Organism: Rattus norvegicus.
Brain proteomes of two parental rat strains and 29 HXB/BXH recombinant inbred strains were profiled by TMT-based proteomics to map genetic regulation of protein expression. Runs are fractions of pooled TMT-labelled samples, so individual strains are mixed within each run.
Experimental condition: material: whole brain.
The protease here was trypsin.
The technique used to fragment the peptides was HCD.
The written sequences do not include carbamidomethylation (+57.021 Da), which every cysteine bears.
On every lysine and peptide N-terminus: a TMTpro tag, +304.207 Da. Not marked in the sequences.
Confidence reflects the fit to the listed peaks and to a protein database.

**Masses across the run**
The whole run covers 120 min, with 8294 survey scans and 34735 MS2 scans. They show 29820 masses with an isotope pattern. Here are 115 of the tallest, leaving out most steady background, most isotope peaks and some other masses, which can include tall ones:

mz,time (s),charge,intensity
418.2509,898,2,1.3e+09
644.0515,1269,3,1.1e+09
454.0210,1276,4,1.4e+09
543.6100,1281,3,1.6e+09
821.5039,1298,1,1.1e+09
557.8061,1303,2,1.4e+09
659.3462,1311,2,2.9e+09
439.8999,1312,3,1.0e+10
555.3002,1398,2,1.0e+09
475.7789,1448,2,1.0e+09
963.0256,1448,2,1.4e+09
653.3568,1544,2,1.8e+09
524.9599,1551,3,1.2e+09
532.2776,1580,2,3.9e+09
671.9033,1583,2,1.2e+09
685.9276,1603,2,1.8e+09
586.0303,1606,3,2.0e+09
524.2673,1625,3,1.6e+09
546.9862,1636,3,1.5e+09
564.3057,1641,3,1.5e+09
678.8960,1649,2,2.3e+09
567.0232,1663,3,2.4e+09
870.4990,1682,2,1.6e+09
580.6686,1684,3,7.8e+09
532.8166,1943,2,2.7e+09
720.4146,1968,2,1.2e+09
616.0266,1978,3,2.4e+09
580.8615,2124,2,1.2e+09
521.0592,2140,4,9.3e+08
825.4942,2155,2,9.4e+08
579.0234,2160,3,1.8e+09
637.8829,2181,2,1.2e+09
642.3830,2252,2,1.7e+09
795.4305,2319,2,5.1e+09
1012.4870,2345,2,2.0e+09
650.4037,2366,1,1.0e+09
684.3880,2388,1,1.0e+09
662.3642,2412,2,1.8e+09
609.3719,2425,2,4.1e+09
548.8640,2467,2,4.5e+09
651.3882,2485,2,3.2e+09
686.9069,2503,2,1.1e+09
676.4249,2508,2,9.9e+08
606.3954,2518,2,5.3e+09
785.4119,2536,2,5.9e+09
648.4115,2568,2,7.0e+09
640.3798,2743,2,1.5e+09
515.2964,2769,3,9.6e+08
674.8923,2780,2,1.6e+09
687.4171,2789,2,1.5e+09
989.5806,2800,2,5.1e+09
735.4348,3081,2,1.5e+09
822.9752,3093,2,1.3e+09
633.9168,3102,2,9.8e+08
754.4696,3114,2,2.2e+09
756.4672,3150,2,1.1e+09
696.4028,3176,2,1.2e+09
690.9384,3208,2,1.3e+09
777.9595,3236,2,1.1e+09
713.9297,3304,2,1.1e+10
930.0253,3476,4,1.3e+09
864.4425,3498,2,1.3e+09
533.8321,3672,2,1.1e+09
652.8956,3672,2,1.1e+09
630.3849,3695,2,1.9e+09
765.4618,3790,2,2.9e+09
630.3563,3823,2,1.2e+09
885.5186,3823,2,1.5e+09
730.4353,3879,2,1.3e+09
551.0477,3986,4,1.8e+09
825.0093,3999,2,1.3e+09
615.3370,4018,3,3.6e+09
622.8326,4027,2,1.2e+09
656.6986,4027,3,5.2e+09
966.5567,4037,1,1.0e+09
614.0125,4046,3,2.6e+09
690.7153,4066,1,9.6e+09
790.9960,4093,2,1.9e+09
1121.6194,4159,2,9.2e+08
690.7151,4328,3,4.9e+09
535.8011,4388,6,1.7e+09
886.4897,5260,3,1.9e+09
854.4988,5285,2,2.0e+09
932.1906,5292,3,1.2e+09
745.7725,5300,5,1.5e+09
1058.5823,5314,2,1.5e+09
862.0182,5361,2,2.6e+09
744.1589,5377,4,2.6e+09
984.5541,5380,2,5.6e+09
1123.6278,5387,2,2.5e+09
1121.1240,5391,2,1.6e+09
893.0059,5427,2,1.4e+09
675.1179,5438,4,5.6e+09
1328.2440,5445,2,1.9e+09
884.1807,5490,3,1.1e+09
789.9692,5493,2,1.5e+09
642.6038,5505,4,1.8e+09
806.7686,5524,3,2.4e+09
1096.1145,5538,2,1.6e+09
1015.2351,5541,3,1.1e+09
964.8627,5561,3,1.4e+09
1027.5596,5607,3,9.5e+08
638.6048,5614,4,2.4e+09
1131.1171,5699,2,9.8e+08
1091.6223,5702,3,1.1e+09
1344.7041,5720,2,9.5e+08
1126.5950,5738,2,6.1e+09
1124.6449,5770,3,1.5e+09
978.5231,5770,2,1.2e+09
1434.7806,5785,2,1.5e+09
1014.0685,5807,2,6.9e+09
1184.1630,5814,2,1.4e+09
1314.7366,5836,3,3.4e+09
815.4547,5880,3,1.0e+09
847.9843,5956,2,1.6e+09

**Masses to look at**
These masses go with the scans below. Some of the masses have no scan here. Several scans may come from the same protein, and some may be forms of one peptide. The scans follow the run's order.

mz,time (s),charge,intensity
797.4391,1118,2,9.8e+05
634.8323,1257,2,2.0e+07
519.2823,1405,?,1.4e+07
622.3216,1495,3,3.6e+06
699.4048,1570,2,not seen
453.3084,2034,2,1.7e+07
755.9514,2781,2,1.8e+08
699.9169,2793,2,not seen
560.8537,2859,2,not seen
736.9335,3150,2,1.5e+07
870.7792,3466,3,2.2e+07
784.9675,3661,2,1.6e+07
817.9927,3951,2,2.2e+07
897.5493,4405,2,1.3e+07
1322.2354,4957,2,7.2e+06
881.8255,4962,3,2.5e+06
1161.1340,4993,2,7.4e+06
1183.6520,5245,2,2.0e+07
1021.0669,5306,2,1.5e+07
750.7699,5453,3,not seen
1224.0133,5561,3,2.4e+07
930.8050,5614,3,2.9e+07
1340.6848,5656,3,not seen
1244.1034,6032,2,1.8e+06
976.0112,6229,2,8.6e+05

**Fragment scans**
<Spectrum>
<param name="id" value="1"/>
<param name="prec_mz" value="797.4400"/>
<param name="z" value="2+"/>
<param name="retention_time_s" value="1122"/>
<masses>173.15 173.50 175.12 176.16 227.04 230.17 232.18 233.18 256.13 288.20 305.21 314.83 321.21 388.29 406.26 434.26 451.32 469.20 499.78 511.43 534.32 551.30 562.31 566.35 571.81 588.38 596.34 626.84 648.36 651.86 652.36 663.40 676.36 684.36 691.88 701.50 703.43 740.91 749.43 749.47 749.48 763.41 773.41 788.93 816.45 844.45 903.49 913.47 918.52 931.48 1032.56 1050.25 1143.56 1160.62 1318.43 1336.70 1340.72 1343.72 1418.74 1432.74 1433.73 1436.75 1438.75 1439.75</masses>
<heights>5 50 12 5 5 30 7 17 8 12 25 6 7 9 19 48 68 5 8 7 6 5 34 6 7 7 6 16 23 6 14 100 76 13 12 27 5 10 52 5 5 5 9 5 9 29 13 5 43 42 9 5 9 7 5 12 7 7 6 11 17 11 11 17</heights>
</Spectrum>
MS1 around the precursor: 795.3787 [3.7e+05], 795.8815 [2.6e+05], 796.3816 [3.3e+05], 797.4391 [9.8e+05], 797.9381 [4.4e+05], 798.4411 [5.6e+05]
Proposed sequence: EQNPASPDK [confident]
Source protein: Actin filament-associated protein 1-like 2 (Afap1l2, A0A8I5ZSJ9)
Marked peaks: 663.40 -> y(3), 676.36 -> b(3), 451.32 -> y(1), 434.26 -> b(1), 918.52 -> y(6), 931.48 -> b(6), 562.31 -> b(2), 844.45 -> b(5), 305.21 -> cleaved tag, 648.36 -> a(3), 406.26 -> a(1), 903.49 -> a(6), 1032.56 -> y(7), 1143.56 -> b(8), 773.41 -> b(4), 816.45 -> a(5), 256.13 -> int(PAS), 571.81 -> y(8)-18^2, 1160.62 -> y(8), 566.35 -> y(2), 534.32 -> a(2), 913.47 -> b(6)-18, 788.93 -> p-17^2

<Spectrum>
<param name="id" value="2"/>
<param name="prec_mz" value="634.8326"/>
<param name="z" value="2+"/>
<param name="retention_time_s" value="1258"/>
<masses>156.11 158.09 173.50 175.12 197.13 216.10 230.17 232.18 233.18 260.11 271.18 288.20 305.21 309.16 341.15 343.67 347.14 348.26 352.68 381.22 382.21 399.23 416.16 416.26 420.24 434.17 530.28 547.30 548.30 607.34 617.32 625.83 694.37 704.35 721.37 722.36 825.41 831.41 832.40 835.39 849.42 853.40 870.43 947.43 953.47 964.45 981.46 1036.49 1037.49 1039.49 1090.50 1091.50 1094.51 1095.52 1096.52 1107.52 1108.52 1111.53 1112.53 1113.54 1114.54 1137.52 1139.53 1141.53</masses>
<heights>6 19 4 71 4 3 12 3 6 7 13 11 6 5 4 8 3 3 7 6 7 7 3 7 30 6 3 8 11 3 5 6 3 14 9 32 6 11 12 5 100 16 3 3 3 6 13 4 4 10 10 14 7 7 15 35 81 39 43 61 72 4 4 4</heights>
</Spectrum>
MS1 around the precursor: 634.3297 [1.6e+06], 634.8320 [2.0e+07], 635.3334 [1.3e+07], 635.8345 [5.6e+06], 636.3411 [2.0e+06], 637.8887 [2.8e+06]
Proposed sequence: DQSSMQLR [confident]
Source protein: Phospholipid-transporting ATPase (Atp9a, A0A8I6GI47)
Marked peaks: 849.42 -> y(7), 175.12 -> y(1), 722.36 -> b(4), 420.24 -> b(1), 158.09 -> y(1)-17, 853.40 -> b(5), 704.35 -> b(4)-18, 981.46 -> b(6), 271.18 -> y(2)-17, 832.40 -> y(7)-17, 548.30 -> b(2), 288.20 -> y(2), 831.41 -> y(7)-18, 721.37 -> y(6), 547.30 -> y(4), 260.11 -> int(MQ), 416.26 -> y(3), 399.23 -> y(3)-17, 625.83 -> p-18^2, 825.41 -> a(5), 305.21 -> cleaved tag, 434.17 -> int(QSSM), 835.39 -> b(5)-18, 617.32 -> b(3)-18, 216.10 -> int(QS), 607.34 -> a(3), 953.47 -> a(6), 347.14 -> int(SMQ), 694.37 -> a(4), 530.28 -> y(4)-17

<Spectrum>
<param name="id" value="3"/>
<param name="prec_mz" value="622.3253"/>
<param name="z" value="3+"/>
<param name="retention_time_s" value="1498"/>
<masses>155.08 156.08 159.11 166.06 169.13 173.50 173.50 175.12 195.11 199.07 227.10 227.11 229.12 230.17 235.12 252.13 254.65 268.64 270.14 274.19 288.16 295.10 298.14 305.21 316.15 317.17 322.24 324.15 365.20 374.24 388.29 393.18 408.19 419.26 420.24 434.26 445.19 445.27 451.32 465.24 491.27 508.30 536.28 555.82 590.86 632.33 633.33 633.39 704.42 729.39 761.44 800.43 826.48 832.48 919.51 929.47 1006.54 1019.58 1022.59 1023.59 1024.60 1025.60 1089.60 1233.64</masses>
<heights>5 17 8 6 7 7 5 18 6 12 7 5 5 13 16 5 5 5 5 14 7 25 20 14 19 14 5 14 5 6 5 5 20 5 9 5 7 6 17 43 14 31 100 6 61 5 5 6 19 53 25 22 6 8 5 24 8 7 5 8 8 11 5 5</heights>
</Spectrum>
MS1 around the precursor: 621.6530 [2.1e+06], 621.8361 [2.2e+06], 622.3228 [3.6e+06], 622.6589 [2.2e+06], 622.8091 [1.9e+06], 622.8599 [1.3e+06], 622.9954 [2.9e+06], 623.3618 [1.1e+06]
Proposed sequence: CAPPESSAGPVPHVR [confident]
Source protein: Apical junction component 1 homolog (Ajm1, D3ZTF0)
Marked peaks: 536.28 -> b(2), 465.24 -> b(1), 508.30 -> y(4), 761.44 -> y(7), 704.42 -> y(6), 175.12 -> y(1), 324.15 -> int(PPE), 491.27 -> y(4)-17, 274.19 -> y(2), 305.21 -> cleaved tag, 1006.54 -> y(10), 832.48 -> y(8), 919.51 -> y(9), 254.65 -> y(4)^2, 633.33 -> b(3)

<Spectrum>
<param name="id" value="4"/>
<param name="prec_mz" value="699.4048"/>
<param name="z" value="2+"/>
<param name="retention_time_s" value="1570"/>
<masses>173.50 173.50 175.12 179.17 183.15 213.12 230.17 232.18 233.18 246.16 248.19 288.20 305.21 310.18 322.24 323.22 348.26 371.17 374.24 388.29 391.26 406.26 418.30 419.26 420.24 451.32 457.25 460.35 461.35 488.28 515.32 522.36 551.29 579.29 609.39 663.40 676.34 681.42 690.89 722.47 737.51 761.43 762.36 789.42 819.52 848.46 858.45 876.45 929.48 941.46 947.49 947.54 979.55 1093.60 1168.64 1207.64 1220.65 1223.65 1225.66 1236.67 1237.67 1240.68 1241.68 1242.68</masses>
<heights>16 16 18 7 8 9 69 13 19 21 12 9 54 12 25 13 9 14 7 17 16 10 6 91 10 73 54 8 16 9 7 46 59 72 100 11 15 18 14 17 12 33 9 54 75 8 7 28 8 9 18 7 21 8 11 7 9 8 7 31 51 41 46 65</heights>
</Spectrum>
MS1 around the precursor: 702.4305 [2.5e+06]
Proposed sequence: NCPISAK [confident]
Source protein: Microtubule-actin cross-linking factor 1 (Macf1, D3ZHV2)
Marked peaks: 609.39 -> y(3), 419.26 -> b(1), 819.52 -> y(5), 451.32 -> y(1), 579.29 -> b(2), 551.29 -> a(2), 305.21 -> cleaved tag, 789.42 -> b(4), 522.36 -> y(2), 761.43 -> a(4), 876.45 -> b(5), 979.55 -> y(6), 947.49 -> b(6), 722.47 -> y(4), 391.26 -> a(1), 676.34 -> b(3), 371.17 -> int(CPI), 690.89 -> p-17^2, 848.46 -> a(5), 929.48 -> b(6)-18, 858.45 -> b(5)-18

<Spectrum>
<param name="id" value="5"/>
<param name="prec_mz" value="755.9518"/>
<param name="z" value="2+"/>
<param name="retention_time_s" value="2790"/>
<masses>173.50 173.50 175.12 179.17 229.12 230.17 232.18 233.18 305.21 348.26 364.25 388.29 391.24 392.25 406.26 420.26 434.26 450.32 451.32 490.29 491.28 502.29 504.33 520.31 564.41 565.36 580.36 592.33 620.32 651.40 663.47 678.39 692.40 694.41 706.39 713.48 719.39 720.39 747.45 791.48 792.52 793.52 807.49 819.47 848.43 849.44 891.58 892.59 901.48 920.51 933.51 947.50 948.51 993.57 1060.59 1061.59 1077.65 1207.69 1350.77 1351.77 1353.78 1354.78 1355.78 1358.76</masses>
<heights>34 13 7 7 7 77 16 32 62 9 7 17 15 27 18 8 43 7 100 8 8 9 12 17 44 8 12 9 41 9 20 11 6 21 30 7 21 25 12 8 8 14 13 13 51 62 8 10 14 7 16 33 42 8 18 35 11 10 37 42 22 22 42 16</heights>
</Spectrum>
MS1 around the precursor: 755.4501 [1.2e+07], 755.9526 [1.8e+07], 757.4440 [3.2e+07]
Proposed sequence: EGEVEVLK [confident]
Source protein: Caveolae-associated protein 1 (Cavin1, P85125)
Marked peaks: 451.32 -> y(1), 305.21 -> cleaved tag, 848.43 -> b(5), 564.41 -> y(2), 434.26 -> b(1), 620.32 -> b(3), 947.50 -> b(6), 719.39 -> b(4), 663.47 -> y(3), 406.26 -> a(1), 1060.59 -> b(7), 1077.65 -> y(7), 592.33 -> a(3), 792.52 -> y(4), 491.28 -> b(2), 891.58 -> y(5)
Likely co-fragmented peptide: SQWLNEK [z=2] - 520.31 -> b(2), 580.36 -> y(2), 694.41 -> y(3), 706.39 -> b(3), 807.49 -> y(4), 819.47 -> b(4), 933.51 -> b(5), 993.57 -> y(5)

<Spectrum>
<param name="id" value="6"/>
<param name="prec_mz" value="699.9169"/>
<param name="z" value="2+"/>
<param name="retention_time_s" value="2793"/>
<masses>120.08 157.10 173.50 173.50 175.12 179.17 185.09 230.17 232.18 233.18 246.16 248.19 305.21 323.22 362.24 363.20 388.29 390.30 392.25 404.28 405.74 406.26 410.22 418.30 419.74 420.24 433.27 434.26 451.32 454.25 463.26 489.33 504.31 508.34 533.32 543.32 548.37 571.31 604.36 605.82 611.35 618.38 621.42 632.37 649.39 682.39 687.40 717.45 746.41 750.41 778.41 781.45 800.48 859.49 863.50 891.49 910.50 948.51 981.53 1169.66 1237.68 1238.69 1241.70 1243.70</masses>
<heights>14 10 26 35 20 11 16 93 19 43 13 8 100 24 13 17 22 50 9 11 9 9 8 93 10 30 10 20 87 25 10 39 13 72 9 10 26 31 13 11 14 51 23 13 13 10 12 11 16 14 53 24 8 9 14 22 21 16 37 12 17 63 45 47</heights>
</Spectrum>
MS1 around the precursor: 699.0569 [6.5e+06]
Proposed sequence: LAECIGK [confident]
Source protein: RCR-type E3 ubiquitin transferase (Mycbp2, A0A8I6A2N3)
Marked peaks: 305.21 -> cleaved tag, 418.30 -> b(1), 451.32 -> y(1), 508.34 -> y(2), 778.41 -> b(4), 618.38 -> b(3), 390.30 -> a(1), 489.33 -> b(2), 981.53 -> y(6), 781.45 -> y(4), 621.42 -> y(3), 891.49 -> b(5), 910.50 -> y(5), 948.51 -> b(6), 863.50 -> a(5), 750.41 -> a(4)

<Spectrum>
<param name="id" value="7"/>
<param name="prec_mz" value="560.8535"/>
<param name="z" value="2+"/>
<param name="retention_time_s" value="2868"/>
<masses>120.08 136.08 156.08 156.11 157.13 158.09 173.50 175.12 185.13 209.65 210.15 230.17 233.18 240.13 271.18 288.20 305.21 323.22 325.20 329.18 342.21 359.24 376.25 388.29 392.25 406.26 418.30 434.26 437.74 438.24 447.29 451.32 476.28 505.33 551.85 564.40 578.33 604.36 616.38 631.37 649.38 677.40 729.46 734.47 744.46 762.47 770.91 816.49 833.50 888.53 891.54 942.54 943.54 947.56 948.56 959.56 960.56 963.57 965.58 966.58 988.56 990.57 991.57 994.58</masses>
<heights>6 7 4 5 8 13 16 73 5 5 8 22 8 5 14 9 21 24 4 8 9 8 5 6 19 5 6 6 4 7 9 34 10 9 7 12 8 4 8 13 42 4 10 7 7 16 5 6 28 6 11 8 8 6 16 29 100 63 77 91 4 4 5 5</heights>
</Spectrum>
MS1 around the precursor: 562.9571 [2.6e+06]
Proposed sequence: SIGSIALR [leaning] or SLGSLALR [doubtful]
Source protein: GPI inositol-deacylase (Pgap1, Q765A7)
Marked peaks (top candidate): 175.12 -> y(1), 649.38 -> b(4), 833.50 -> b(6), 305.21 -> cleaved tag, 392.25 -> b(1), 762.47 -> b(5), 271.18 -> y(2)-17, 158.09 -> y(1)-17, 631.37 -> b(4)-18, 729.46 -> y(7), 288.20 -> y(2), 342.21 -> y(3)-17, 505.33 -> b(2), 616.38 -> y(6), 329.18 -> int(GSIA), 359.24 -> y(3), 734.47 -> a(5), 551.85 -> p-18^2, 744.46 -> b(5)-18

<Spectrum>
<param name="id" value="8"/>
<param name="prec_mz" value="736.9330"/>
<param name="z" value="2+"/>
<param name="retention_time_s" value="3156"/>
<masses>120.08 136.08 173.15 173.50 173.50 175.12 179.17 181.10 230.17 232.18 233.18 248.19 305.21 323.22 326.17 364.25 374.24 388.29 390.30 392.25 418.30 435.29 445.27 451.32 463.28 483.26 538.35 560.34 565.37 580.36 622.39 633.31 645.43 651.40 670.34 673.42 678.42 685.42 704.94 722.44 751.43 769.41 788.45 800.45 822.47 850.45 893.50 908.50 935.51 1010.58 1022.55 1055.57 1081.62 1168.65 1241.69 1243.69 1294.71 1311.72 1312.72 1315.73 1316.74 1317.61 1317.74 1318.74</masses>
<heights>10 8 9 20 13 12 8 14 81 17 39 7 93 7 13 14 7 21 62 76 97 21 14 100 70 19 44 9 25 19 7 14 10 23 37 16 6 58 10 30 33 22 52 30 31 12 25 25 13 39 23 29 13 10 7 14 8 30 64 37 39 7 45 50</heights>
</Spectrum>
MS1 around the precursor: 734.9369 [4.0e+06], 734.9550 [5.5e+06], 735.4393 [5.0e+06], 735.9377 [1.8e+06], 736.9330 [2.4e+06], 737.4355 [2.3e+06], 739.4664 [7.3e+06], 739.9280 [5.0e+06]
Proposed sequence: IFGEAAEK [confident]
Source protein: Neurofibromin (Nf1, P97526)
Marked peaks: 451.32 -> y(1), 418.30 -> b(1), 305.21 -> cleaved tag, 390.30 -> a(1), 751.43 -> b(4), 822.47 -> b(5), 722.44 -> y(4), 1055.57 -> y(7), 565.37 -> b(2), 908.50 -> y(6), 893.50 -> b(6), 1022.55 -> b(7), 651.40 -> y(3), 580.36 -> y(2), 120.08 -> Imm-F, 622.39 -> b(3)

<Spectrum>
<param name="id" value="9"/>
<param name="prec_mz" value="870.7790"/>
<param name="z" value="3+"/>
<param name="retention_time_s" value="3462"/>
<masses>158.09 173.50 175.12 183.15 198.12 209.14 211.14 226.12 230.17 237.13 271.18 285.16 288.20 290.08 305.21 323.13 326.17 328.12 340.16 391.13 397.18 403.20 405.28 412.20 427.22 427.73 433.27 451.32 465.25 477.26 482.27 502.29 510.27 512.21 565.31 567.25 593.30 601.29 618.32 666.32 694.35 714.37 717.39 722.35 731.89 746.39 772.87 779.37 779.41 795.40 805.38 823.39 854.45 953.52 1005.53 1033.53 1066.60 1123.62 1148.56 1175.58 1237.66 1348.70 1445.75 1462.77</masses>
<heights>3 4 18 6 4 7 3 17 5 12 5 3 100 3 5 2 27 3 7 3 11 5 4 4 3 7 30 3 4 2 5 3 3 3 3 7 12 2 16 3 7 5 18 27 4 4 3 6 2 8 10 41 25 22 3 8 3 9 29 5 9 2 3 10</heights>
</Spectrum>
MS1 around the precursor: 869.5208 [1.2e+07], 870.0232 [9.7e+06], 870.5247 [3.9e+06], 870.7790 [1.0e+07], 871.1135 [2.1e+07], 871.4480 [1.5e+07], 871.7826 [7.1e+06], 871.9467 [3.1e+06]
Proposed sequence: QCETPLDPQNGIVHVNTDIR [confident]
Source protein: Complement component receptor 1-like protein (Cr1l, Q63135)
Marked peaks: 288.20 -> y(2), 823.39 -> b(4), 433.27 -> b(1), 1148.56 -> b(7), 326.17 -> int(PLD), 722.35 -> b(3), 854.45 -> y(7), 953.52 -> y(8), 717.39 -> y(6), 175.12 -> y(1), 226.12 -> int(PQ), 618.32 -> y(5), 237.13 -> int(VH), 593.30 -> b(2), 397.18 -> int(PQNG), 1462.77 -> y(13), 805.38 -> b(4)-18, 1237.66 -> y(11), 1123.62 -> y(10), 1033.53 -> b(6), 795.40 -> a(4), 694.35 -> a(3), 340.16 -> int(PQN), 209.14 -> int(VH-28), 427.73 -> y(7)^2, 183.15 -> int(PL-28), 305.21 -> cleaved tag, 271.18 -> y(2)-17, 405.28 -> a(1), 198.12 -> int(PQ-28), 731.89 -> y(13)^2, 1066.60 -> y(9), 285.16 -> int(NGI), 565.31 -> a(2), 211.14 -> int(PL), 510.27 -> int(PQNGI), 1005.53 -> a(6), 391.13 -> int(CET), 427.22 -> int(TPLD), 158.09 -> y(1)-17, 290.08 -> int(CE), 1445.75 -> y(13)-17, 601.29 -> y(5)-17, 477.26 -> y(8)^2, 1348.70 -> y(12)-17

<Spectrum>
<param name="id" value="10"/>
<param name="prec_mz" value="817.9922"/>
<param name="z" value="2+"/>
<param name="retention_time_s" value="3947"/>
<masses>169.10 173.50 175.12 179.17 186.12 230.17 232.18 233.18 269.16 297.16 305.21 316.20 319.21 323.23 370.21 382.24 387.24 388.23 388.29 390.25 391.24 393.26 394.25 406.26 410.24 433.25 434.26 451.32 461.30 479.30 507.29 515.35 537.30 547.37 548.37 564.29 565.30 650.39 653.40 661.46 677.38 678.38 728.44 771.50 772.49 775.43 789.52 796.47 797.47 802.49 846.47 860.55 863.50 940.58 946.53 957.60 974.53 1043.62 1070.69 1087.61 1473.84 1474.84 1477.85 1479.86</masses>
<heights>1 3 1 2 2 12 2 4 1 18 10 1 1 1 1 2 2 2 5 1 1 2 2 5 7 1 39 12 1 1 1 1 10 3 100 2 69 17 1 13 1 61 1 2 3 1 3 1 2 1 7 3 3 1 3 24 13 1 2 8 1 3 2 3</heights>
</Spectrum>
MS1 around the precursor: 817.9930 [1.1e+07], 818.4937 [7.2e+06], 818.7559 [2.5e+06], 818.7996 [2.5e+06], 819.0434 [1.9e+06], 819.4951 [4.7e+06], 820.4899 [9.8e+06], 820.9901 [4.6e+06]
Proposed sequence: EMIPAQLPK [confident]
Source protein: 2-hydroxyacyl-CoA lyase 2 (Ilvbl, A6K931)
Marked peaks: 548.37 -> y(2), 565.30 -> b(2), 678.38 -> b(3), 434.26 -> b(1), 957.60 -> y(6), 297.16 -> int(PAQ), 650.39 -> a(3), 974.53 -> b(6), 661.46 -> y(3), 451.32 -> y(1), 305.21 -> cleaved tag, 537.30 -> a(2), 1087.61 -> b(7), 410.24 -> int(IPAQ), 846.47 -> b(5), 406.26 -> a(1), 789.52 -> y(4), 946.53 -> a(6), 772.49 -> y(4)-17, 860.55 -> y(5), 1070.69 -> y(7), 771.50 -> y(4)-18, 507.29 -> int(PAQLP), 169.10 -> int(PA), 940.58 -> y(6)-17, 775.43 -> b(4)

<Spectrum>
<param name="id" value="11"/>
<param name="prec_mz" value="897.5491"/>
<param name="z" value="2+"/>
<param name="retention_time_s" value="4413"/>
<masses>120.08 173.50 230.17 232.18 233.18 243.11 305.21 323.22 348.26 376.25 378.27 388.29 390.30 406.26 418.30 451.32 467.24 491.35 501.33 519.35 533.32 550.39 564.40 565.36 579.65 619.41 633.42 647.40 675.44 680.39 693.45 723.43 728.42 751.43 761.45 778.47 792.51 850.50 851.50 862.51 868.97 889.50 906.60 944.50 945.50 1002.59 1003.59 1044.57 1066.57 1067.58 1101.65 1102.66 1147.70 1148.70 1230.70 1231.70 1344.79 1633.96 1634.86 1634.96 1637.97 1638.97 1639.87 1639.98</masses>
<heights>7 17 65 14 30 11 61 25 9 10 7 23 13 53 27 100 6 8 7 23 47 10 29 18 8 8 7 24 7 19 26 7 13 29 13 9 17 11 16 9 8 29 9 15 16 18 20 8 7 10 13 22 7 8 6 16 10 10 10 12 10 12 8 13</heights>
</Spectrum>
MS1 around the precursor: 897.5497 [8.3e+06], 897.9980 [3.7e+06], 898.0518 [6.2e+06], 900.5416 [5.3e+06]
Proposed sequence: TLQNQLVELK [confident]
Source protein: Microtubule-actin cross-linking factor 1 (Macf1, D3ZHV2)
Marked peaks: 451.32 -> y(1), 305.21 -> cleaved tag, 406.26 -> b(1), 564.40 -> y(2), 889.50 -> b(5), 693.45 -> y(3), 647.40 -> b(3), 519.35 -> b(2), 1003.59 -> b(6) M+1, 1002.59 -> b(6), 792.51 -> y(4), 1101.65 -> b(7), 761.45 -> b(4), 491.35 -> a(2), 1148.70 -> y(7) M+1, 619.41 -> a(3), 1147.70 -> y(7), 378.27 -> a(1), 675.44 -> y(3)-18, 501.33 -> b(2)-18, 1230.70 -> b(8)

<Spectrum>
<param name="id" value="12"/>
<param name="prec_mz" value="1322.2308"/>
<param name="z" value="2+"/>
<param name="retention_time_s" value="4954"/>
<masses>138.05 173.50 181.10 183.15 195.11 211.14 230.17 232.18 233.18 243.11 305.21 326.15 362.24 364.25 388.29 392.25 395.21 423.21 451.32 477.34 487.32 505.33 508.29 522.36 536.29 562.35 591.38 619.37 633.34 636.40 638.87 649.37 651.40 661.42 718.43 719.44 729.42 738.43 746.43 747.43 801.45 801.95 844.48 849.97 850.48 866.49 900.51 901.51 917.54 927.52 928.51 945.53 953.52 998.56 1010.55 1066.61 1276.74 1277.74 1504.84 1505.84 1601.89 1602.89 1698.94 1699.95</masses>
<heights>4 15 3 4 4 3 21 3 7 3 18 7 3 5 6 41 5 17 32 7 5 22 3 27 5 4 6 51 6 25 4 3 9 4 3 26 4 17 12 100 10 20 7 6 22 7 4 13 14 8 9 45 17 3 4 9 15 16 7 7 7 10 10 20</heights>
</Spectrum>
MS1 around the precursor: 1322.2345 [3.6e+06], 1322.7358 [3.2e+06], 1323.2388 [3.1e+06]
Proposed sequence: SLNQPTPPPMPILSQSEAK [confident]
Source protein: Microtubule-actin cross-linking factor 1 (Macf1, D3ZHV2)
Marked peaks: 747.43 -> b(4), 619.37 -> b(3), 945.53 -> b(6), 392.25 -> b(1), 451.32 -> y(1), 522.36 -> y(2), 719.44 -> a(4), 505.33 -> b(2), 1699.95 -> y(13) M+1, 305.21 -> cleaved tag, 738.43 -> y(4), 423.21 -> int(PPPM), 953.52 -> y(6), 1277.74 -> y(9) M+1, 1276.74 -> y(9), 917.54 -> a(6), 1602.89 -> y(12) M+1, 1698.94 -> y(13), 801.45 -> y(12)^2, 928.51 -> b(6)-17, 1066.61 -> y(7), 651.40 -> y(3), 927.52 -> b(6)-18, 477.34 -> a(2), 844.48 -> b(5), 1505.84 -> y(11) M+1, 1601.89 -> y(12), 326.15 -> int(PPM), 1504.84 -> y(11), 866.49 -> y(5), 849.97 -> y(13)^2, 591.38 -> a(3), 633.34 -> int(PPPMPI), 364.25 -> a(1), 487.32 -> b(2)-18, 536.29 -> int(PPMPI), 183.15 -> int(PI-28), 729.42 -> b(4)-18, 195.11 -> int(PP), 638.87 -> y(9)^2, 243.11 -> int(NQ), 649.37 -> int(PPMPIL), 211.14 -> int(PI)

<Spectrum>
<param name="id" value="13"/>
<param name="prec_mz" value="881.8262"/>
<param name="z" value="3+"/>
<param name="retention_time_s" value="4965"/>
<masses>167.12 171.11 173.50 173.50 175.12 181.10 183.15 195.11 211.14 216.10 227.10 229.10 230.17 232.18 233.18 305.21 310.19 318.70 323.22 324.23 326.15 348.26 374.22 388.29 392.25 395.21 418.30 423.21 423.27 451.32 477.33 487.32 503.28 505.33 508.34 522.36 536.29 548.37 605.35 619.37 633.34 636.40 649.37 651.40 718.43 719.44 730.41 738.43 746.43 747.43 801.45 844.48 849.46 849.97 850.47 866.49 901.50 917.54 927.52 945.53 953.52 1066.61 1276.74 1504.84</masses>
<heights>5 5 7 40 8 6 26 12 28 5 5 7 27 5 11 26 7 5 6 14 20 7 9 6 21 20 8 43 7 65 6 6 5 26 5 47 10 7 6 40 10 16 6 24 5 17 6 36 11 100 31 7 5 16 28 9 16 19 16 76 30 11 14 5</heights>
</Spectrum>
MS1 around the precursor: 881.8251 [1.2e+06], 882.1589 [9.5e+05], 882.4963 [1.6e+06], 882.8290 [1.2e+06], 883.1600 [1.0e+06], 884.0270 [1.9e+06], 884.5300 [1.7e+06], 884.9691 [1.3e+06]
The same neutral mass as scan 12, in a different charge state and at about the same time. The peaks in common include that scan's y(4), y(5), y(6), y(7), y(9), y(11), y(12)^2 and y(13)^2.
Proposed sequence: SLNQPTPPPMPILSQSEAK [confident]
Source protein: Microtubule-actin cross-linking factor 1 (Macf1, D3ZHV2)
Marked peaks: 747.43 -> b(4), 945.53 -> b(6), 451.32 -> y(1), 522.36 -> y(2), 423.21 -> int(PPPM), 619.37 -> b(3), 738.43 -> y(4), 801.45 -> y(12)^2, 953.52 -> y(6), 211.14 -> int(PI), 850.47 -> y(13)^2 M+1, 183.15 -> int(PI-28), 305.21 -> cleaved tag, 505.33 -> b(2), 651.40 -> y(3), 392.25 -> b(1), 326.15 -> int(PPM), 917.54 -> a(6), 719.44 -> a(4), 849.97 -> y(13)^2, 927.52 -> b(6)-18, 1276.74 -> y(9), 324.23 -> int(PIL), 195.11 -> int(PP), 1066.61 -> y(7), 633.34 -> int(PPPMPI), 536.29 -> int(PPMPI), 866.49 -> y(5), 229.10 -> int(PM), 844.48 -> b(5), 487.32 -> b(2)-18, 477.33 -> a(2), 730.41 -> b(4)-17, 649.37 -> int(PPMPIL), 849.46 -> y(5)-17, 1504.84 -> y(11), 216.10 -> int(SQ), 167.12 -> int(PP-28)

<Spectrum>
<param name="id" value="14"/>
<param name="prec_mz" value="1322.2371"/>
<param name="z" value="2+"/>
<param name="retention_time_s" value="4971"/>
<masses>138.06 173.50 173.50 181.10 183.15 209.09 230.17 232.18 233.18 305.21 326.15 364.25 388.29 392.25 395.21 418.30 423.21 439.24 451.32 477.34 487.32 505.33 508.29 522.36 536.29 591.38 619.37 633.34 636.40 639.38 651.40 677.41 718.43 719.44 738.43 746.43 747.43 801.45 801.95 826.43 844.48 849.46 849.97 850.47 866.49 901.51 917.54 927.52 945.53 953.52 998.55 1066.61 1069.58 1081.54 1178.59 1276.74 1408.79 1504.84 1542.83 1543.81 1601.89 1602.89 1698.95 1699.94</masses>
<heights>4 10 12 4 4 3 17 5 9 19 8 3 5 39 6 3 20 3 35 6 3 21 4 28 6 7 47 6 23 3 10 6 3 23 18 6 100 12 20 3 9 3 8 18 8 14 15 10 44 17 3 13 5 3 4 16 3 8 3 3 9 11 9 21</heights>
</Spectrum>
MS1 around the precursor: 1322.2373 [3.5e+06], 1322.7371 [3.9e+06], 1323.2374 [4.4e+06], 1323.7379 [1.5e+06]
The same neutral mass as scan 13, at another charge and at about the same time. The peaks in common include scan 13's y(4), y(5), y(6), y(7), y(9), y(11), y(12)^2 and y(13)^2.
Proposed sequence: SLNQPTPPPMPILSQSEAK [confident]
Source protein: Microtubule-actin cross-linking factor 1 (Macf1, D3ZHV2)
Marked peaks: 747.43 -> b(4), 619.37 -> b(3), 945.53 -> b(6), 392.25 -> b(1), 451.32 -> y(1), 522.36 -> y(2), 719.44 -> a(4), 505.33 -> b(2), 801.95 -> y(12)^2 M+1, 423.21 -> int(PPPM), 305.21 -> cleaved tag, 738.43 -> y(4), 953.52 -> y(6), 1276.74 -> y(9), 917.54 -> a(6), 1066.61 -> y(7), 801.45 -> y(12)^2, 1602.89 -> y(12) M+1, 927.52 -> b(6)-18, 651.40 -> y(3), 1698.95 -> y(13), 844.48 -> b(5), 1601.89 -> y(12), 849.97 -> y(13)^2, 326.15 -> int(PPM), 1504.84 -> y(11), 866.49 -> y(5), 591.38 -> a(3), 536.29 -> int(PPMPI), 633.34 -> int(PPPMPI), 477.34 -> a(2), 849.46 -> y(5)-17, 487.32 -> b(2)-18, 439.24 -> int(PMPI), 364.25 -> a(1)

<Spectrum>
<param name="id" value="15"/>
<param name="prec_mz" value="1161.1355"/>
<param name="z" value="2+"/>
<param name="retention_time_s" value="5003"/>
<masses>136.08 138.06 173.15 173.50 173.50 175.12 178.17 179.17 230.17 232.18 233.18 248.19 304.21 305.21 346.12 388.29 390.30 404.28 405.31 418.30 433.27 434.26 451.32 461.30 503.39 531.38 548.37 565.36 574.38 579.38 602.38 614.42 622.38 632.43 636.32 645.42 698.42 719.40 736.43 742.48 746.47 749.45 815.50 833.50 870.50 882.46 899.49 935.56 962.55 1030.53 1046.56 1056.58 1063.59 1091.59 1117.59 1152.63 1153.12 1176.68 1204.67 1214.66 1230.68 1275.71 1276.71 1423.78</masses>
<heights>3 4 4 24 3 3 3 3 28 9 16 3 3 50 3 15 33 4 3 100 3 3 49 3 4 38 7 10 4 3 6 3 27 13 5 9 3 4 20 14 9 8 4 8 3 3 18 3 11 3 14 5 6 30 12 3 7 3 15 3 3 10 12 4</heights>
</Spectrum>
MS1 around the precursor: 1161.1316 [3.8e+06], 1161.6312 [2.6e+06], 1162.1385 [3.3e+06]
Proposed sequence: LITNSEEIAFYNGNK [confident]
Source protein: ATP-binding cassette sub-family D member 3 (Abcd3, P16970)
Marked peaks: 418.30 -> b(1), 305.21 -> cleaved tag, 451.32 -> y(1), 531.38 -> b(2), 390.30 -> a(1), 1091.59 -> b(7), 622.38 -> y(3), 736.43 -> y(4), 899.49 -> y(5), 1204.67 -> b(8), 1046.56 -> y(6), 632.43 -> b(3), 1117.59 -> y(7), 1276.71 -> b(9) M+1, 962.55 -> b(6), 565.36 -> y(2), 1275.71 -> b(9), 746.47 -> b(4), 833.50 -> b(5), 1063.59 -> a(7), 503.39 -> a(2), 719.40 -> y(4)-17, 815.50 -> b(5)-18, 614.42 -> b(3)-18, 1230.68 -> y(8), 1176.68 -> a(8), 882.46 -> y(5)-17, 1152.63 -> p-17^2, 136.08 -> Imm-Y, 346.12 -> int(SEE)

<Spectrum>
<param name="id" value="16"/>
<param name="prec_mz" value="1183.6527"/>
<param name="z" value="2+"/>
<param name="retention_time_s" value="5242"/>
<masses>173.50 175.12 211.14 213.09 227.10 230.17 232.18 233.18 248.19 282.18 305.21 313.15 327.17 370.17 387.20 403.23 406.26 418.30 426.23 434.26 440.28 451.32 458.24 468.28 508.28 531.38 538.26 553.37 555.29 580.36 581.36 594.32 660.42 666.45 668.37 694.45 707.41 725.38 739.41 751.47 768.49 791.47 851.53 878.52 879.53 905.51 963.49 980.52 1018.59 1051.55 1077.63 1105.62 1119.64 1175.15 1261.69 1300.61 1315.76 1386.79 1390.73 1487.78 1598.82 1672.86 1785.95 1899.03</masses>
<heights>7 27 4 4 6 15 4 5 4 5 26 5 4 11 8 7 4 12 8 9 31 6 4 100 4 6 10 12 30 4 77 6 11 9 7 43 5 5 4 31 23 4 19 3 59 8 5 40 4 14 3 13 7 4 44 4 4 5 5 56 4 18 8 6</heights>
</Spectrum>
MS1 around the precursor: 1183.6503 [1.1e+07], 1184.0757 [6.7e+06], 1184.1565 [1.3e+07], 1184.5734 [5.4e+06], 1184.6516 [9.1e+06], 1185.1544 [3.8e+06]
Proposed sequence: YLLGQPEPLAPGSALPAPDR [confident]
Source protein: E3 ubiquitin-protein ligase RNF123 (Rnf123, D3ZXK7)
Marked peaks: 468.28 -> b(1), 581.36 -> b(2), 879.53 -> b(5), 1487.78 -> y(15), 1261.69 -> y(13), 694.45 -> b(3), 980.52 -> y(10), 751.47 -> b(4), 440.28 -> a(1), 555.29 -> y(5), 175.12 -> y(1), 305.21 -> cleaved tag, 851.53 -> a(5), 1672.86 -> y(17), 1051.55 -> y(11), 1105.62 -> b(7), 553.37 -> a(2), 370.17 -> y(3)-17, 538.26 -> y(5)-17, 666.45 -> a(3), 1785.95 -> y(18), 426.23 -> int(PGSAL), 387.20 -> y(3), 668.37 -> y(6), 1899.03 -> y(19), 227.10 -> int(PE), 282.18 -> int(PLA), 1386.79 -> b(10), 313.15 -> int(APGS), 963.49 -> y(10)-17, 1390.73 -> y(14), 739.41 -> y(7), 508.28 -> int(PEPLA), 1598.82 -> y(16)-17, 1175.15 -> p-17^2, 1315.76 -> b(9), 213.09 -> int(PD), 211.14 -> int(PL), 458.24 -> y(4), 1077.63 -> a(7)

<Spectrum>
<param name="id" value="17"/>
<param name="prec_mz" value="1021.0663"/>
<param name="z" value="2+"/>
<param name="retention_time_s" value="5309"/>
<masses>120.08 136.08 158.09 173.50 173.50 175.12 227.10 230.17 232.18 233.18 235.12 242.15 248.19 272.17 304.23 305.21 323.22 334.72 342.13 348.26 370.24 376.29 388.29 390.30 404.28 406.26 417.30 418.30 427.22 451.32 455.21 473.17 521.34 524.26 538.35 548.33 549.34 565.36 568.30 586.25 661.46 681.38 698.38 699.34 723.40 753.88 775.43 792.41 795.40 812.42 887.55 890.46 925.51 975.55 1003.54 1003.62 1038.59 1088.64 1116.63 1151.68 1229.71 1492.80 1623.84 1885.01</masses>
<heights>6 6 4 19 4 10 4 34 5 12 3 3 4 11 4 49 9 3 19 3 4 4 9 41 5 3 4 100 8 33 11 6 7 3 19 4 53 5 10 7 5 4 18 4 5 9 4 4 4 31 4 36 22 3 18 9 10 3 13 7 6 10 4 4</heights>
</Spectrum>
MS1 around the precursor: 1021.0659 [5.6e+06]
Proposed sequence: IMPEDIIINCSK [confident]
Source protein: DNA topoisomerase 1 (Top1, Q9WUL0)
Marked peaks: 418.30 -> b(1), 549.34 -> b(2), 305.21 -> cleaved tag, 390.30 -> a(1), 890.46 -> b(5), 451.32 -> y(1), 812.42 -> y(4), 925.51 -> y(5), 538.35 -> y(2), 342.13 -> int(PED), 698.38 -> y(3), 1003.54 -> b(6), 1116.63 -> b(7), 455.21 -> int(PEDI), 1492.80 -> y(10), 1038.59 -> y(6), 568.30 -> int(PEDII), 521.34 -> a(2), 1151.68 -> y(7), 473.17 -> int(MPED), 1229.71 -> b(8), 775.43 -> b(4), 227.10 -> int(PE), 795.40 -> y(4)-17, 1623.84 -> y(11), 681.38 -> int(PEDIII), 1088.64 -> a(7), 975.55 -> a(6)

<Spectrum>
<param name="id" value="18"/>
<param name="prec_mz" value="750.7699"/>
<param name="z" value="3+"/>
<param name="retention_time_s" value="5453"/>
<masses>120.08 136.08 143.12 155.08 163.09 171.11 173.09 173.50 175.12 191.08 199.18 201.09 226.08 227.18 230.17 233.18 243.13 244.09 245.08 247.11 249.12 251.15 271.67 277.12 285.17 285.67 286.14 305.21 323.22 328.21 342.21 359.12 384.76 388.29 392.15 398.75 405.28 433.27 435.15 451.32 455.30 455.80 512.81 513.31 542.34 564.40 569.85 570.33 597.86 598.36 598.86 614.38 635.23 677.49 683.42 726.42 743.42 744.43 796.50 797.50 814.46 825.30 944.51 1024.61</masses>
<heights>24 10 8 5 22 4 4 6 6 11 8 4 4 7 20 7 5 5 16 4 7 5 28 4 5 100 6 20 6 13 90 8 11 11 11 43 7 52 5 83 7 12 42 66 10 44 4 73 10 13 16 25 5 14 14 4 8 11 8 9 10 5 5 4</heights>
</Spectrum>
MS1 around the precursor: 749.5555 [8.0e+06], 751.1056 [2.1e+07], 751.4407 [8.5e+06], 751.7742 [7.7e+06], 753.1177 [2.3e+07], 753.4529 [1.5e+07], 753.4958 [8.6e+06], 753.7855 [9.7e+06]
Proposed sequence: QHLLLDLGLEAEYK [confident]
Source protein: Xaa-Pro aminopeptidase 1 (Xpnpep1, O54975)
Marked peaks: 285.67 -> b(2)^2, 342.21 -> b(3)^2, 451.32 -> y(1), 570.33 -> b(2), 433.27 -> b(1), 398.75 -> b(4)^2, 512.81 -> b(6)^2, 614.38 -> y(2), 305.21 -> cleaved tag, 598.86 -> b(8)^2 M+2, 683.42 -> b(3), 598.36 -> b(8)^2 M+1, 542.34 -> a(2), 814.46 -> y(4), 597.86 -> b(8)^2, 136.08 -> Imm-Y, 143.12 -> int(LG-28), 199.18 -> int(LL-28), 743.42 -> y(3), 796.50 -> b(4), 227.18 -> int(LL), 455.30 -> b(5)^2, 405.28 -> a(1), 286.14 -> int(DLG), 243.13 -> int(LE), 251.15 -> int(HL), 173.09 -> int(EA-28), 1024.61 -> b(6), 201.09 -> int(EA), 171.11 -> int(LG)

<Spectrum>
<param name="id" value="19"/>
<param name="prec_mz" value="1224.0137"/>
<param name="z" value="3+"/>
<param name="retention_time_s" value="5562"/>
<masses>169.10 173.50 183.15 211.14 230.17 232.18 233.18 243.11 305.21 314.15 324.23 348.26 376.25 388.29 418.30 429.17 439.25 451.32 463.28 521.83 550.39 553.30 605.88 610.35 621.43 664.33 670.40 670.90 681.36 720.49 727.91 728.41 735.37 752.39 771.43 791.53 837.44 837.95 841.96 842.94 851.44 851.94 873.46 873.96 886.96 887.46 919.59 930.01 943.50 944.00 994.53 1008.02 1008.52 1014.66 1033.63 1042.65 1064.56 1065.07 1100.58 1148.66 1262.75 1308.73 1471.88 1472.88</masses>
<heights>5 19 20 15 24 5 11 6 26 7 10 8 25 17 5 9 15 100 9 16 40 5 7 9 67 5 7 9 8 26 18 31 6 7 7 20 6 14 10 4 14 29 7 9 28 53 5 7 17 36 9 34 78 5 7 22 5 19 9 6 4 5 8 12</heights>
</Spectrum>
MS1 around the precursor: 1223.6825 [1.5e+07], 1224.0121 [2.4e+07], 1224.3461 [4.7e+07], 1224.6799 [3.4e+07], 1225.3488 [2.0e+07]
Proposed sequence: ASFKPAEDSCALELAPILDNQAVAVK [confident]
Source protein: Podocalyxin (Podxl, Q9WTQ2)
Marked peaks: 451.32 -> y(1), 1008.52 -> b(13)^2 M+1, 621.43 -> y(3), 887.46 -> b(11)^2 M+1, 550.39 -> y(2), 944.00 -> b(12)^2 M+1, 1008.02 -> b(13)^2, 728.41 -> b(8)^2 M+1, 851.94 -> b(10)^2 M+1, 886.96 -> b(11)^2, 720.49 -> y(4), 305.21 -> cleaved tag, 376.25 -> b(1), 1042.65 -> b(4), 791.53 -> y(5), 183.15 -> int(PI-28), 727.91 -> b(8)^2, 943.50 -> b(12)^2, 521.83 -> b(4)^2, 439.25 -> int(PILD), 211.14 -> int(PI), 851.44 -> b(10)^2, 1472.88 -> y(11) M+1, 324.23 -> int(PIL), 670.90 -> b(7)^2 M+1, 429.17 -> int(DNQA), 610.35 -> b(3), 463.28 -> b(2), 348.26 -> a(1), 681.36 -> int(PILDNQ), 1471.88 -> y(11), 1033.63 -> y(7), 771.43 -> b(9)^2, 314.15 -> int(NQA), 670.40 -> b(7)^2, 605.88 -> b(6)^2, 1148.66 -> y(8), 243.11 -> int(NQ), 1014.66 -> a(4), 1064.56 -> b(14)^2, 553.30 -> int(PILDN), 919.59 -> y(6), 169.10 -> int(PA), 842.94 -> b(10)-17^2

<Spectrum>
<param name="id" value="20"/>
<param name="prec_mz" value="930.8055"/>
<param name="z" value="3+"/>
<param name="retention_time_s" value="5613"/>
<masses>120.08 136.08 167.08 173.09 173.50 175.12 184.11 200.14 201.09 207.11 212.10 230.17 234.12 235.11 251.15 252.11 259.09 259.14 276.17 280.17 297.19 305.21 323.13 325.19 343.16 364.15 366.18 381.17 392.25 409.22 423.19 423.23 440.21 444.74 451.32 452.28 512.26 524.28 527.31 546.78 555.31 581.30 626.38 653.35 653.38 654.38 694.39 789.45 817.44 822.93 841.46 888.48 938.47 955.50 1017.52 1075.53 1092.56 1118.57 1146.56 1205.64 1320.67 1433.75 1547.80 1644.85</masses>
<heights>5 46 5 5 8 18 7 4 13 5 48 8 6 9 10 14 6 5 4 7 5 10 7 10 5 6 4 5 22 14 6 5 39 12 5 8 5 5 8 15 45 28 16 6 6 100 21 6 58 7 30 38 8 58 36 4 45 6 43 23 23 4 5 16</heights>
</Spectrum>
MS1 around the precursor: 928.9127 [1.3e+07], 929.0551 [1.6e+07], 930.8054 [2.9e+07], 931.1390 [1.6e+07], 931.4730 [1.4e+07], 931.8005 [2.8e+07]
Proposed sequence: SYVYAEEPNIDIHNFLGTFTR [confident]
Source protein: Phospholipid-transporting ATPase (Atp9a, A0A8I6GI47)
Marked peaks: 654.38 -> b(3), 817.44 -> b(4), 955.50 -> y(8), 212.10 -> int(PN), 136.08 -> Imm-Y, 555.31 -> b(2), 1092.56 -> y(9), 1146.56 -> b(7), 440.21 -> int(PNID), 888.48 -> b(5), 1017.52 -> b(6), 841.46 -> y(7), 581.30 -> y(5), 1205.64 -> y(10), 1320.67 -> y(11), 392.25 -> b(1), 694.39 -> y(6), 175.12 -> y(1), 1644.85 -> y(14), 626.38 -> a(3), 546.78 -> y(9)^2, 252.11 -> int(HN), 201.09 -> int(AE), 305.21 -> cleaved tag, 325.19 -> int(PNI), 251.15 -> int(IH), 235.11 -> int(YA), 527.31 -> a(2), 938.47 -> y(8)-17, 184.11 -> int(PN-28), 822.93 -> y(14)^2, 1118.57 -> a(7), 789.45 -> a(4), 364.15 -> int(YAE), 259.09 -> int(EE), 120.08 -> Imm-F, 423.23 -> y(3), 207.11 -> int(YA-28), 259.14 -> y(2)-17, 173.09 -> int(AE-28), 343.16 -> int(NID), 524.28 -> y(4), 512.26 -> int(IHNF), 1547.80 -> y(13), 276.17 -> y(2), 1433.75 -> y(12), 366.18 -> int(DIH), 1075.53 -> y(9)-17

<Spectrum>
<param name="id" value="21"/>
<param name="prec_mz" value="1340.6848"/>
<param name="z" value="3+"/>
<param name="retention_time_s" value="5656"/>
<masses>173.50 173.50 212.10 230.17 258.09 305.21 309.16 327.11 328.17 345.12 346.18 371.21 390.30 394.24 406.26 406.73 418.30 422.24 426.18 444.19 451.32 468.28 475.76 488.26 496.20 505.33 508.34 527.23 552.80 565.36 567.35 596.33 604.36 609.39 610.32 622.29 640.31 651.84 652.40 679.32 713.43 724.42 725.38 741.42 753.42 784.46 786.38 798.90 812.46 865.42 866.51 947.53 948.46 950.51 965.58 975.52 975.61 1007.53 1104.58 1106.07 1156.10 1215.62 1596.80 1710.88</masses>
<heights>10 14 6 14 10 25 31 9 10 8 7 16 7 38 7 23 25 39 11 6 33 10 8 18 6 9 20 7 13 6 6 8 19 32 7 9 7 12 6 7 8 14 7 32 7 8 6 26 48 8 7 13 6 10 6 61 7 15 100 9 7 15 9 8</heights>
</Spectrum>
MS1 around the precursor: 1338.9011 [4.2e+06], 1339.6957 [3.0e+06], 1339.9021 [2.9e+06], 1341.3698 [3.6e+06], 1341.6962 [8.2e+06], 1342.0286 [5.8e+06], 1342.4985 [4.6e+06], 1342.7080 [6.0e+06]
Proposed sequence: LGEHAYPFTFEIPPNLPCSVTLQPGPEDTGK [fairly confident]
Source protein: Beta-arrestin-1 (Arrb1, P29066)
Marked peaks: 1104.58 -> y(8), 975.52 -> b(6), 812.46 -> b(5), 422.24 -> int(IPPN), 451.32 -> y(1), 609.39 -> y(3), 741.42 -> b(4), 309.16 -> int(PPN), 798.90 -> b(11)^2, 418.30 -> b(1), 305.21 -> cleaved tag, 406.73 -> b(5)^2, 508.34 -> y(2), 604.36 -> b(3), 488.26 -> b(6)^2, 371.21 -> b(4)^2, 1215.62 -> y(9)-17, 1007.53 -> y(7), 724.42 -> y(4), 947.53 -> a(6), 552.80 -> y(8)^2, 651.84 -> b(9)-18^2, 328.17 -> int(PFT-18), 258.09 -> int(PC), 950.51 -> y(6), 622.29 -> int(PFTFE), 1596.80 -> b(11), 327.11 -> int(PCS-18), 1106.07 -> b(17)-17^2, 784.46 -> a(5), 345.12 -> int(PCS), 713.43 -> a(4), 475.76 -> y(6)^2, 346.18 -> int(PFT), 1156.10 -> y(19)^2, 610.32 -> b(8)^2, 679.32 -> int(PPNLPC), 725.38 -> b(10)-18^2, 390.30 -> a(1), 496.20 -> int(PGPED), 444.19 -> int(PCSV), 212.10 -> int(PN)

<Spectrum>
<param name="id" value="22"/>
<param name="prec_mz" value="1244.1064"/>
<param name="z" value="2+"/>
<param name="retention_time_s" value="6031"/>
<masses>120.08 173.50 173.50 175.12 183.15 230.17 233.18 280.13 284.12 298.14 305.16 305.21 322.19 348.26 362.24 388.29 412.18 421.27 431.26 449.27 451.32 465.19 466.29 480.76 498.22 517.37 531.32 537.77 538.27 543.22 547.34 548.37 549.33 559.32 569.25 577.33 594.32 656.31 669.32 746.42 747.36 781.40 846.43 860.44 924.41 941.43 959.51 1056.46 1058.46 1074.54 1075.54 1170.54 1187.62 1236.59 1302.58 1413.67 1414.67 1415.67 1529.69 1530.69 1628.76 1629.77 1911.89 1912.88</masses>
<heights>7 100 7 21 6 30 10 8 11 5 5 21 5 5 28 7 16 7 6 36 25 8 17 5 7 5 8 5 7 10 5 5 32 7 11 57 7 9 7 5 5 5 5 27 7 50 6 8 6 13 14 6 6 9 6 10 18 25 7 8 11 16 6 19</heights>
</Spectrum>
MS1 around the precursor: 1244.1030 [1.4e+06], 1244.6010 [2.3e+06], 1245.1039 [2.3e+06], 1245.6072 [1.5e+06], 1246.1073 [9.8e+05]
Proposed sequence: GSQPADVDLMIDCLVSCFR [confident]
Source protein: Neurofibromin (Nf1, P97526)
Marked peaks: 577.33 -> b(3), 941.43 -> y(7), 449.27 -> b(2), 549.33 -> a(3), 362.24 -> b(1), 860.44 -> b(6), 1415.67 -> y(11) M+2, 175.12 -> y(1), 305.21 -> cleaved tag, 1414.67 -> y(11) M+1, 412.18 -> int(QPAD), 1075.54 -> b(8) M+1, 1074.54 -> b(8), 569.25 -> y(4), 284.12 -> int(PAD), 1413.67 -> y(11), 1056.46 -> y(8), 465.19 -> y(3)-17, 421.27 -> a(2), 120.08 -> Imm-F, 498.22 -> int(PADVD), 559.32 -> b(3)-18, 924.41 -> y(7)-17, 431.26 -> b(2)-18, 1187.62 -> b(9), 959.51 -> b(7), 781.40 -> y(6), 322.19 -> y(2), 305.16 -> y(2)-17

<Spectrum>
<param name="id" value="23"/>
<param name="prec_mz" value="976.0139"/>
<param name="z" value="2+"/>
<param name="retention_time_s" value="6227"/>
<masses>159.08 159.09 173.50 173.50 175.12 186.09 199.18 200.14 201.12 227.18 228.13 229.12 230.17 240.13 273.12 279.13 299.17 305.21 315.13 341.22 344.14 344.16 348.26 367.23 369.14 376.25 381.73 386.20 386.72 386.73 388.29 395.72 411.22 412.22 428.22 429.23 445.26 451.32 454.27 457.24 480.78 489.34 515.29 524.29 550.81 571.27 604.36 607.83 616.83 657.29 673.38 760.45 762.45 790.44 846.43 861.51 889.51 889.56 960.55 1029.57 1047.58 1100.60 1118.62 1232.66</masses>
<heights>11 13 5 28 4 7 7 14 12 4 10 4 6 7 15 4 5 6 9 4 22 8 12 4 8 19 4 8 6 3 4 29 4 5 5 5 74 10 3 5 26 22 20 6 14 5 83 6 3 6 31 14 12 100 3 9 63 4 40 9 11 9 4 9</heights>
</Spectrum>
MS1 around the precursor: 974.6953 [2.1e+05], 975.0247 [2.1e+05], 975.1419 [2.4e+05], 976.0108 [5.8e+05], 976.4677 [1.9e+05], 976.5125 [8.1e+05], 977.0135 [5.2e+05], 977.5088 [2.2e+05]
Proposed sequence: ALDWVASANLLDDIM [fairly confident]
Source protein: Apical junction component 1 homolog (Ajm1, D3ZTF0)
Marked peaks: 790.44 -> b(4), 604.36 -> b(3), 889.51 -> b(5), 960.55 -> b(6), 344.14 -> int(LDD), 489.34 -> b(2), 376.25 -> b(1), 273.12 -> int(SAN), 200.14 -> int(NL-28), 159.09 -> Imm-W, 201.12 -> int(LD-28), 348.26 -> a(1), 762.45 -> a(4), 159.08 -> int(AS), 1047.58 -> b(7), 228.13 -> int(NL), 1100.60 -> b(8)-18, 861.51 -> a(5), 1232.66 -> b(9), 1029.57 -> b(7)-18, 344.16 -> int(ASAN), 386.20 -> int(SANL), 186.09 -> int(AN), 199.18 -> int(LL-28), 305.21 -> cleaved tag, 299.17 -> int(ANL), 1118.62 -> b(8), 227.18 -> int(LL), 341.22 -> int(NLL), 229.12 -> int(LD)

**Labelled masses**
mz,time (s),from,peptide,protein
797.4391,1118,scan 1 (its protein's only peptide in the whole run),EQNPASPDK,Afap1l2 (rests on one peptide)
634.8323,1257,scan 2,DQSSMQLR,Atp9a
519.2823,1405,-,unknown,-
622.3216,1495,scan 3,CAPPESSAGPVPHVR,Ajm1
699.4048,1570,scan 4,NCPISAK,Macf1
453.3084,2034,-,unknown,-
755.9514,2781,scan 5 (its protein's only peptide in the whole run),EGEVEVLK,Cavin1 (rests on one peptide)
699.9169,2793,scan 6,LAECIGK,Mycbp2
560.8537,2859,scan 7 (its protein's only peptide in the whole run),SIGSIALR (I or L uncertain),Pgap1 (rests on one peptide)
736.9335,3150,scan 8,IFGEAAEK,Nf1
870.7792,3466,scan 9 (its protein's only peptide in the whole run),QCETPLDPQNGIVHVNTDIR,Cr1l (rests on one peptide)
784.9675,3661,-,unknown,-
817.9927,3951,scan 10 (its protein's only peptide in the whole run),EMIPAQLPK,Ilvbl (rests on one peptide)
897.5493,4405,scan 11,TLQNQLVELK,Macf1
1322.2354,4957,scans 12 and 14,SLNQPTPPPMPILSQSEAK,Macf1
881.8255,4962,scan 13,SLNQPTPPPMPILSQSEAK,Macf1
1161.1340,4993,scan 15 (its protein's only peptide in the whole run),LITNSEEIAFYNGNK,Abcd3 (rests on one peptide)
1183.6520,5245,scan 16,YLLGQPEPLAPGSALPAPDR,Rnf123
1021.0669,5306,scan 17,IMPEDIIINCSK,Top1
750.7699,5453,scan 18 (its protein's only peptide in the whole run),QHLLLDLGLEAEYK,Xpnpep1 (rests on one peptide)
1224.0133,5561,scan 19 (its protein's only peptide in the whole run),ASFKPAEDSCALELAPILDNQAVAVK,Podxl (rests on one peptide)
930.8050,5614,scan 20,SYVYAEEPNIDIHNFLGTFTR,Atp9a
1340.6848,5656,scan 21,LGEHAYPFTFEIPPNLPCSVTLQPGPEDTGK,Arrb1
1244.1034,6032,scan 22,GSQPADVDLMIDCLVSCFR,Nf1
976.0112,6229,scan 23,ALDWVASANLLDDIM,Ajm1

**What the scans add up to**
- Scans 2 and 20: 2 peptides of Phospholipid-transporting ATPase (Atp9a, A0A8I6GI47). These scans cover residues 279-299 and 578-585 of its 1105 residues.
- Scans 3 and 23: 2 peptides of Apical junction component 1 homolog (Ajm1, D3ZTF0). These scans cover residues 171-185 and 960-974 of its 974 residues.
- Scans 4, 11, 12, 13 and 14: 3 peptides of Microtubule-actin cross-linking factor 1 (Macf1, D3ZHV2). These scans cover residues 2757-2763, 2810-2819 and 5009-5027 of its 5430 residues.
- Scans 8 and 22: 2 peptides of Neurofibromin (Nf1, P97526). These scans cover residues 70-77 and 367-385 of its 2820 residues.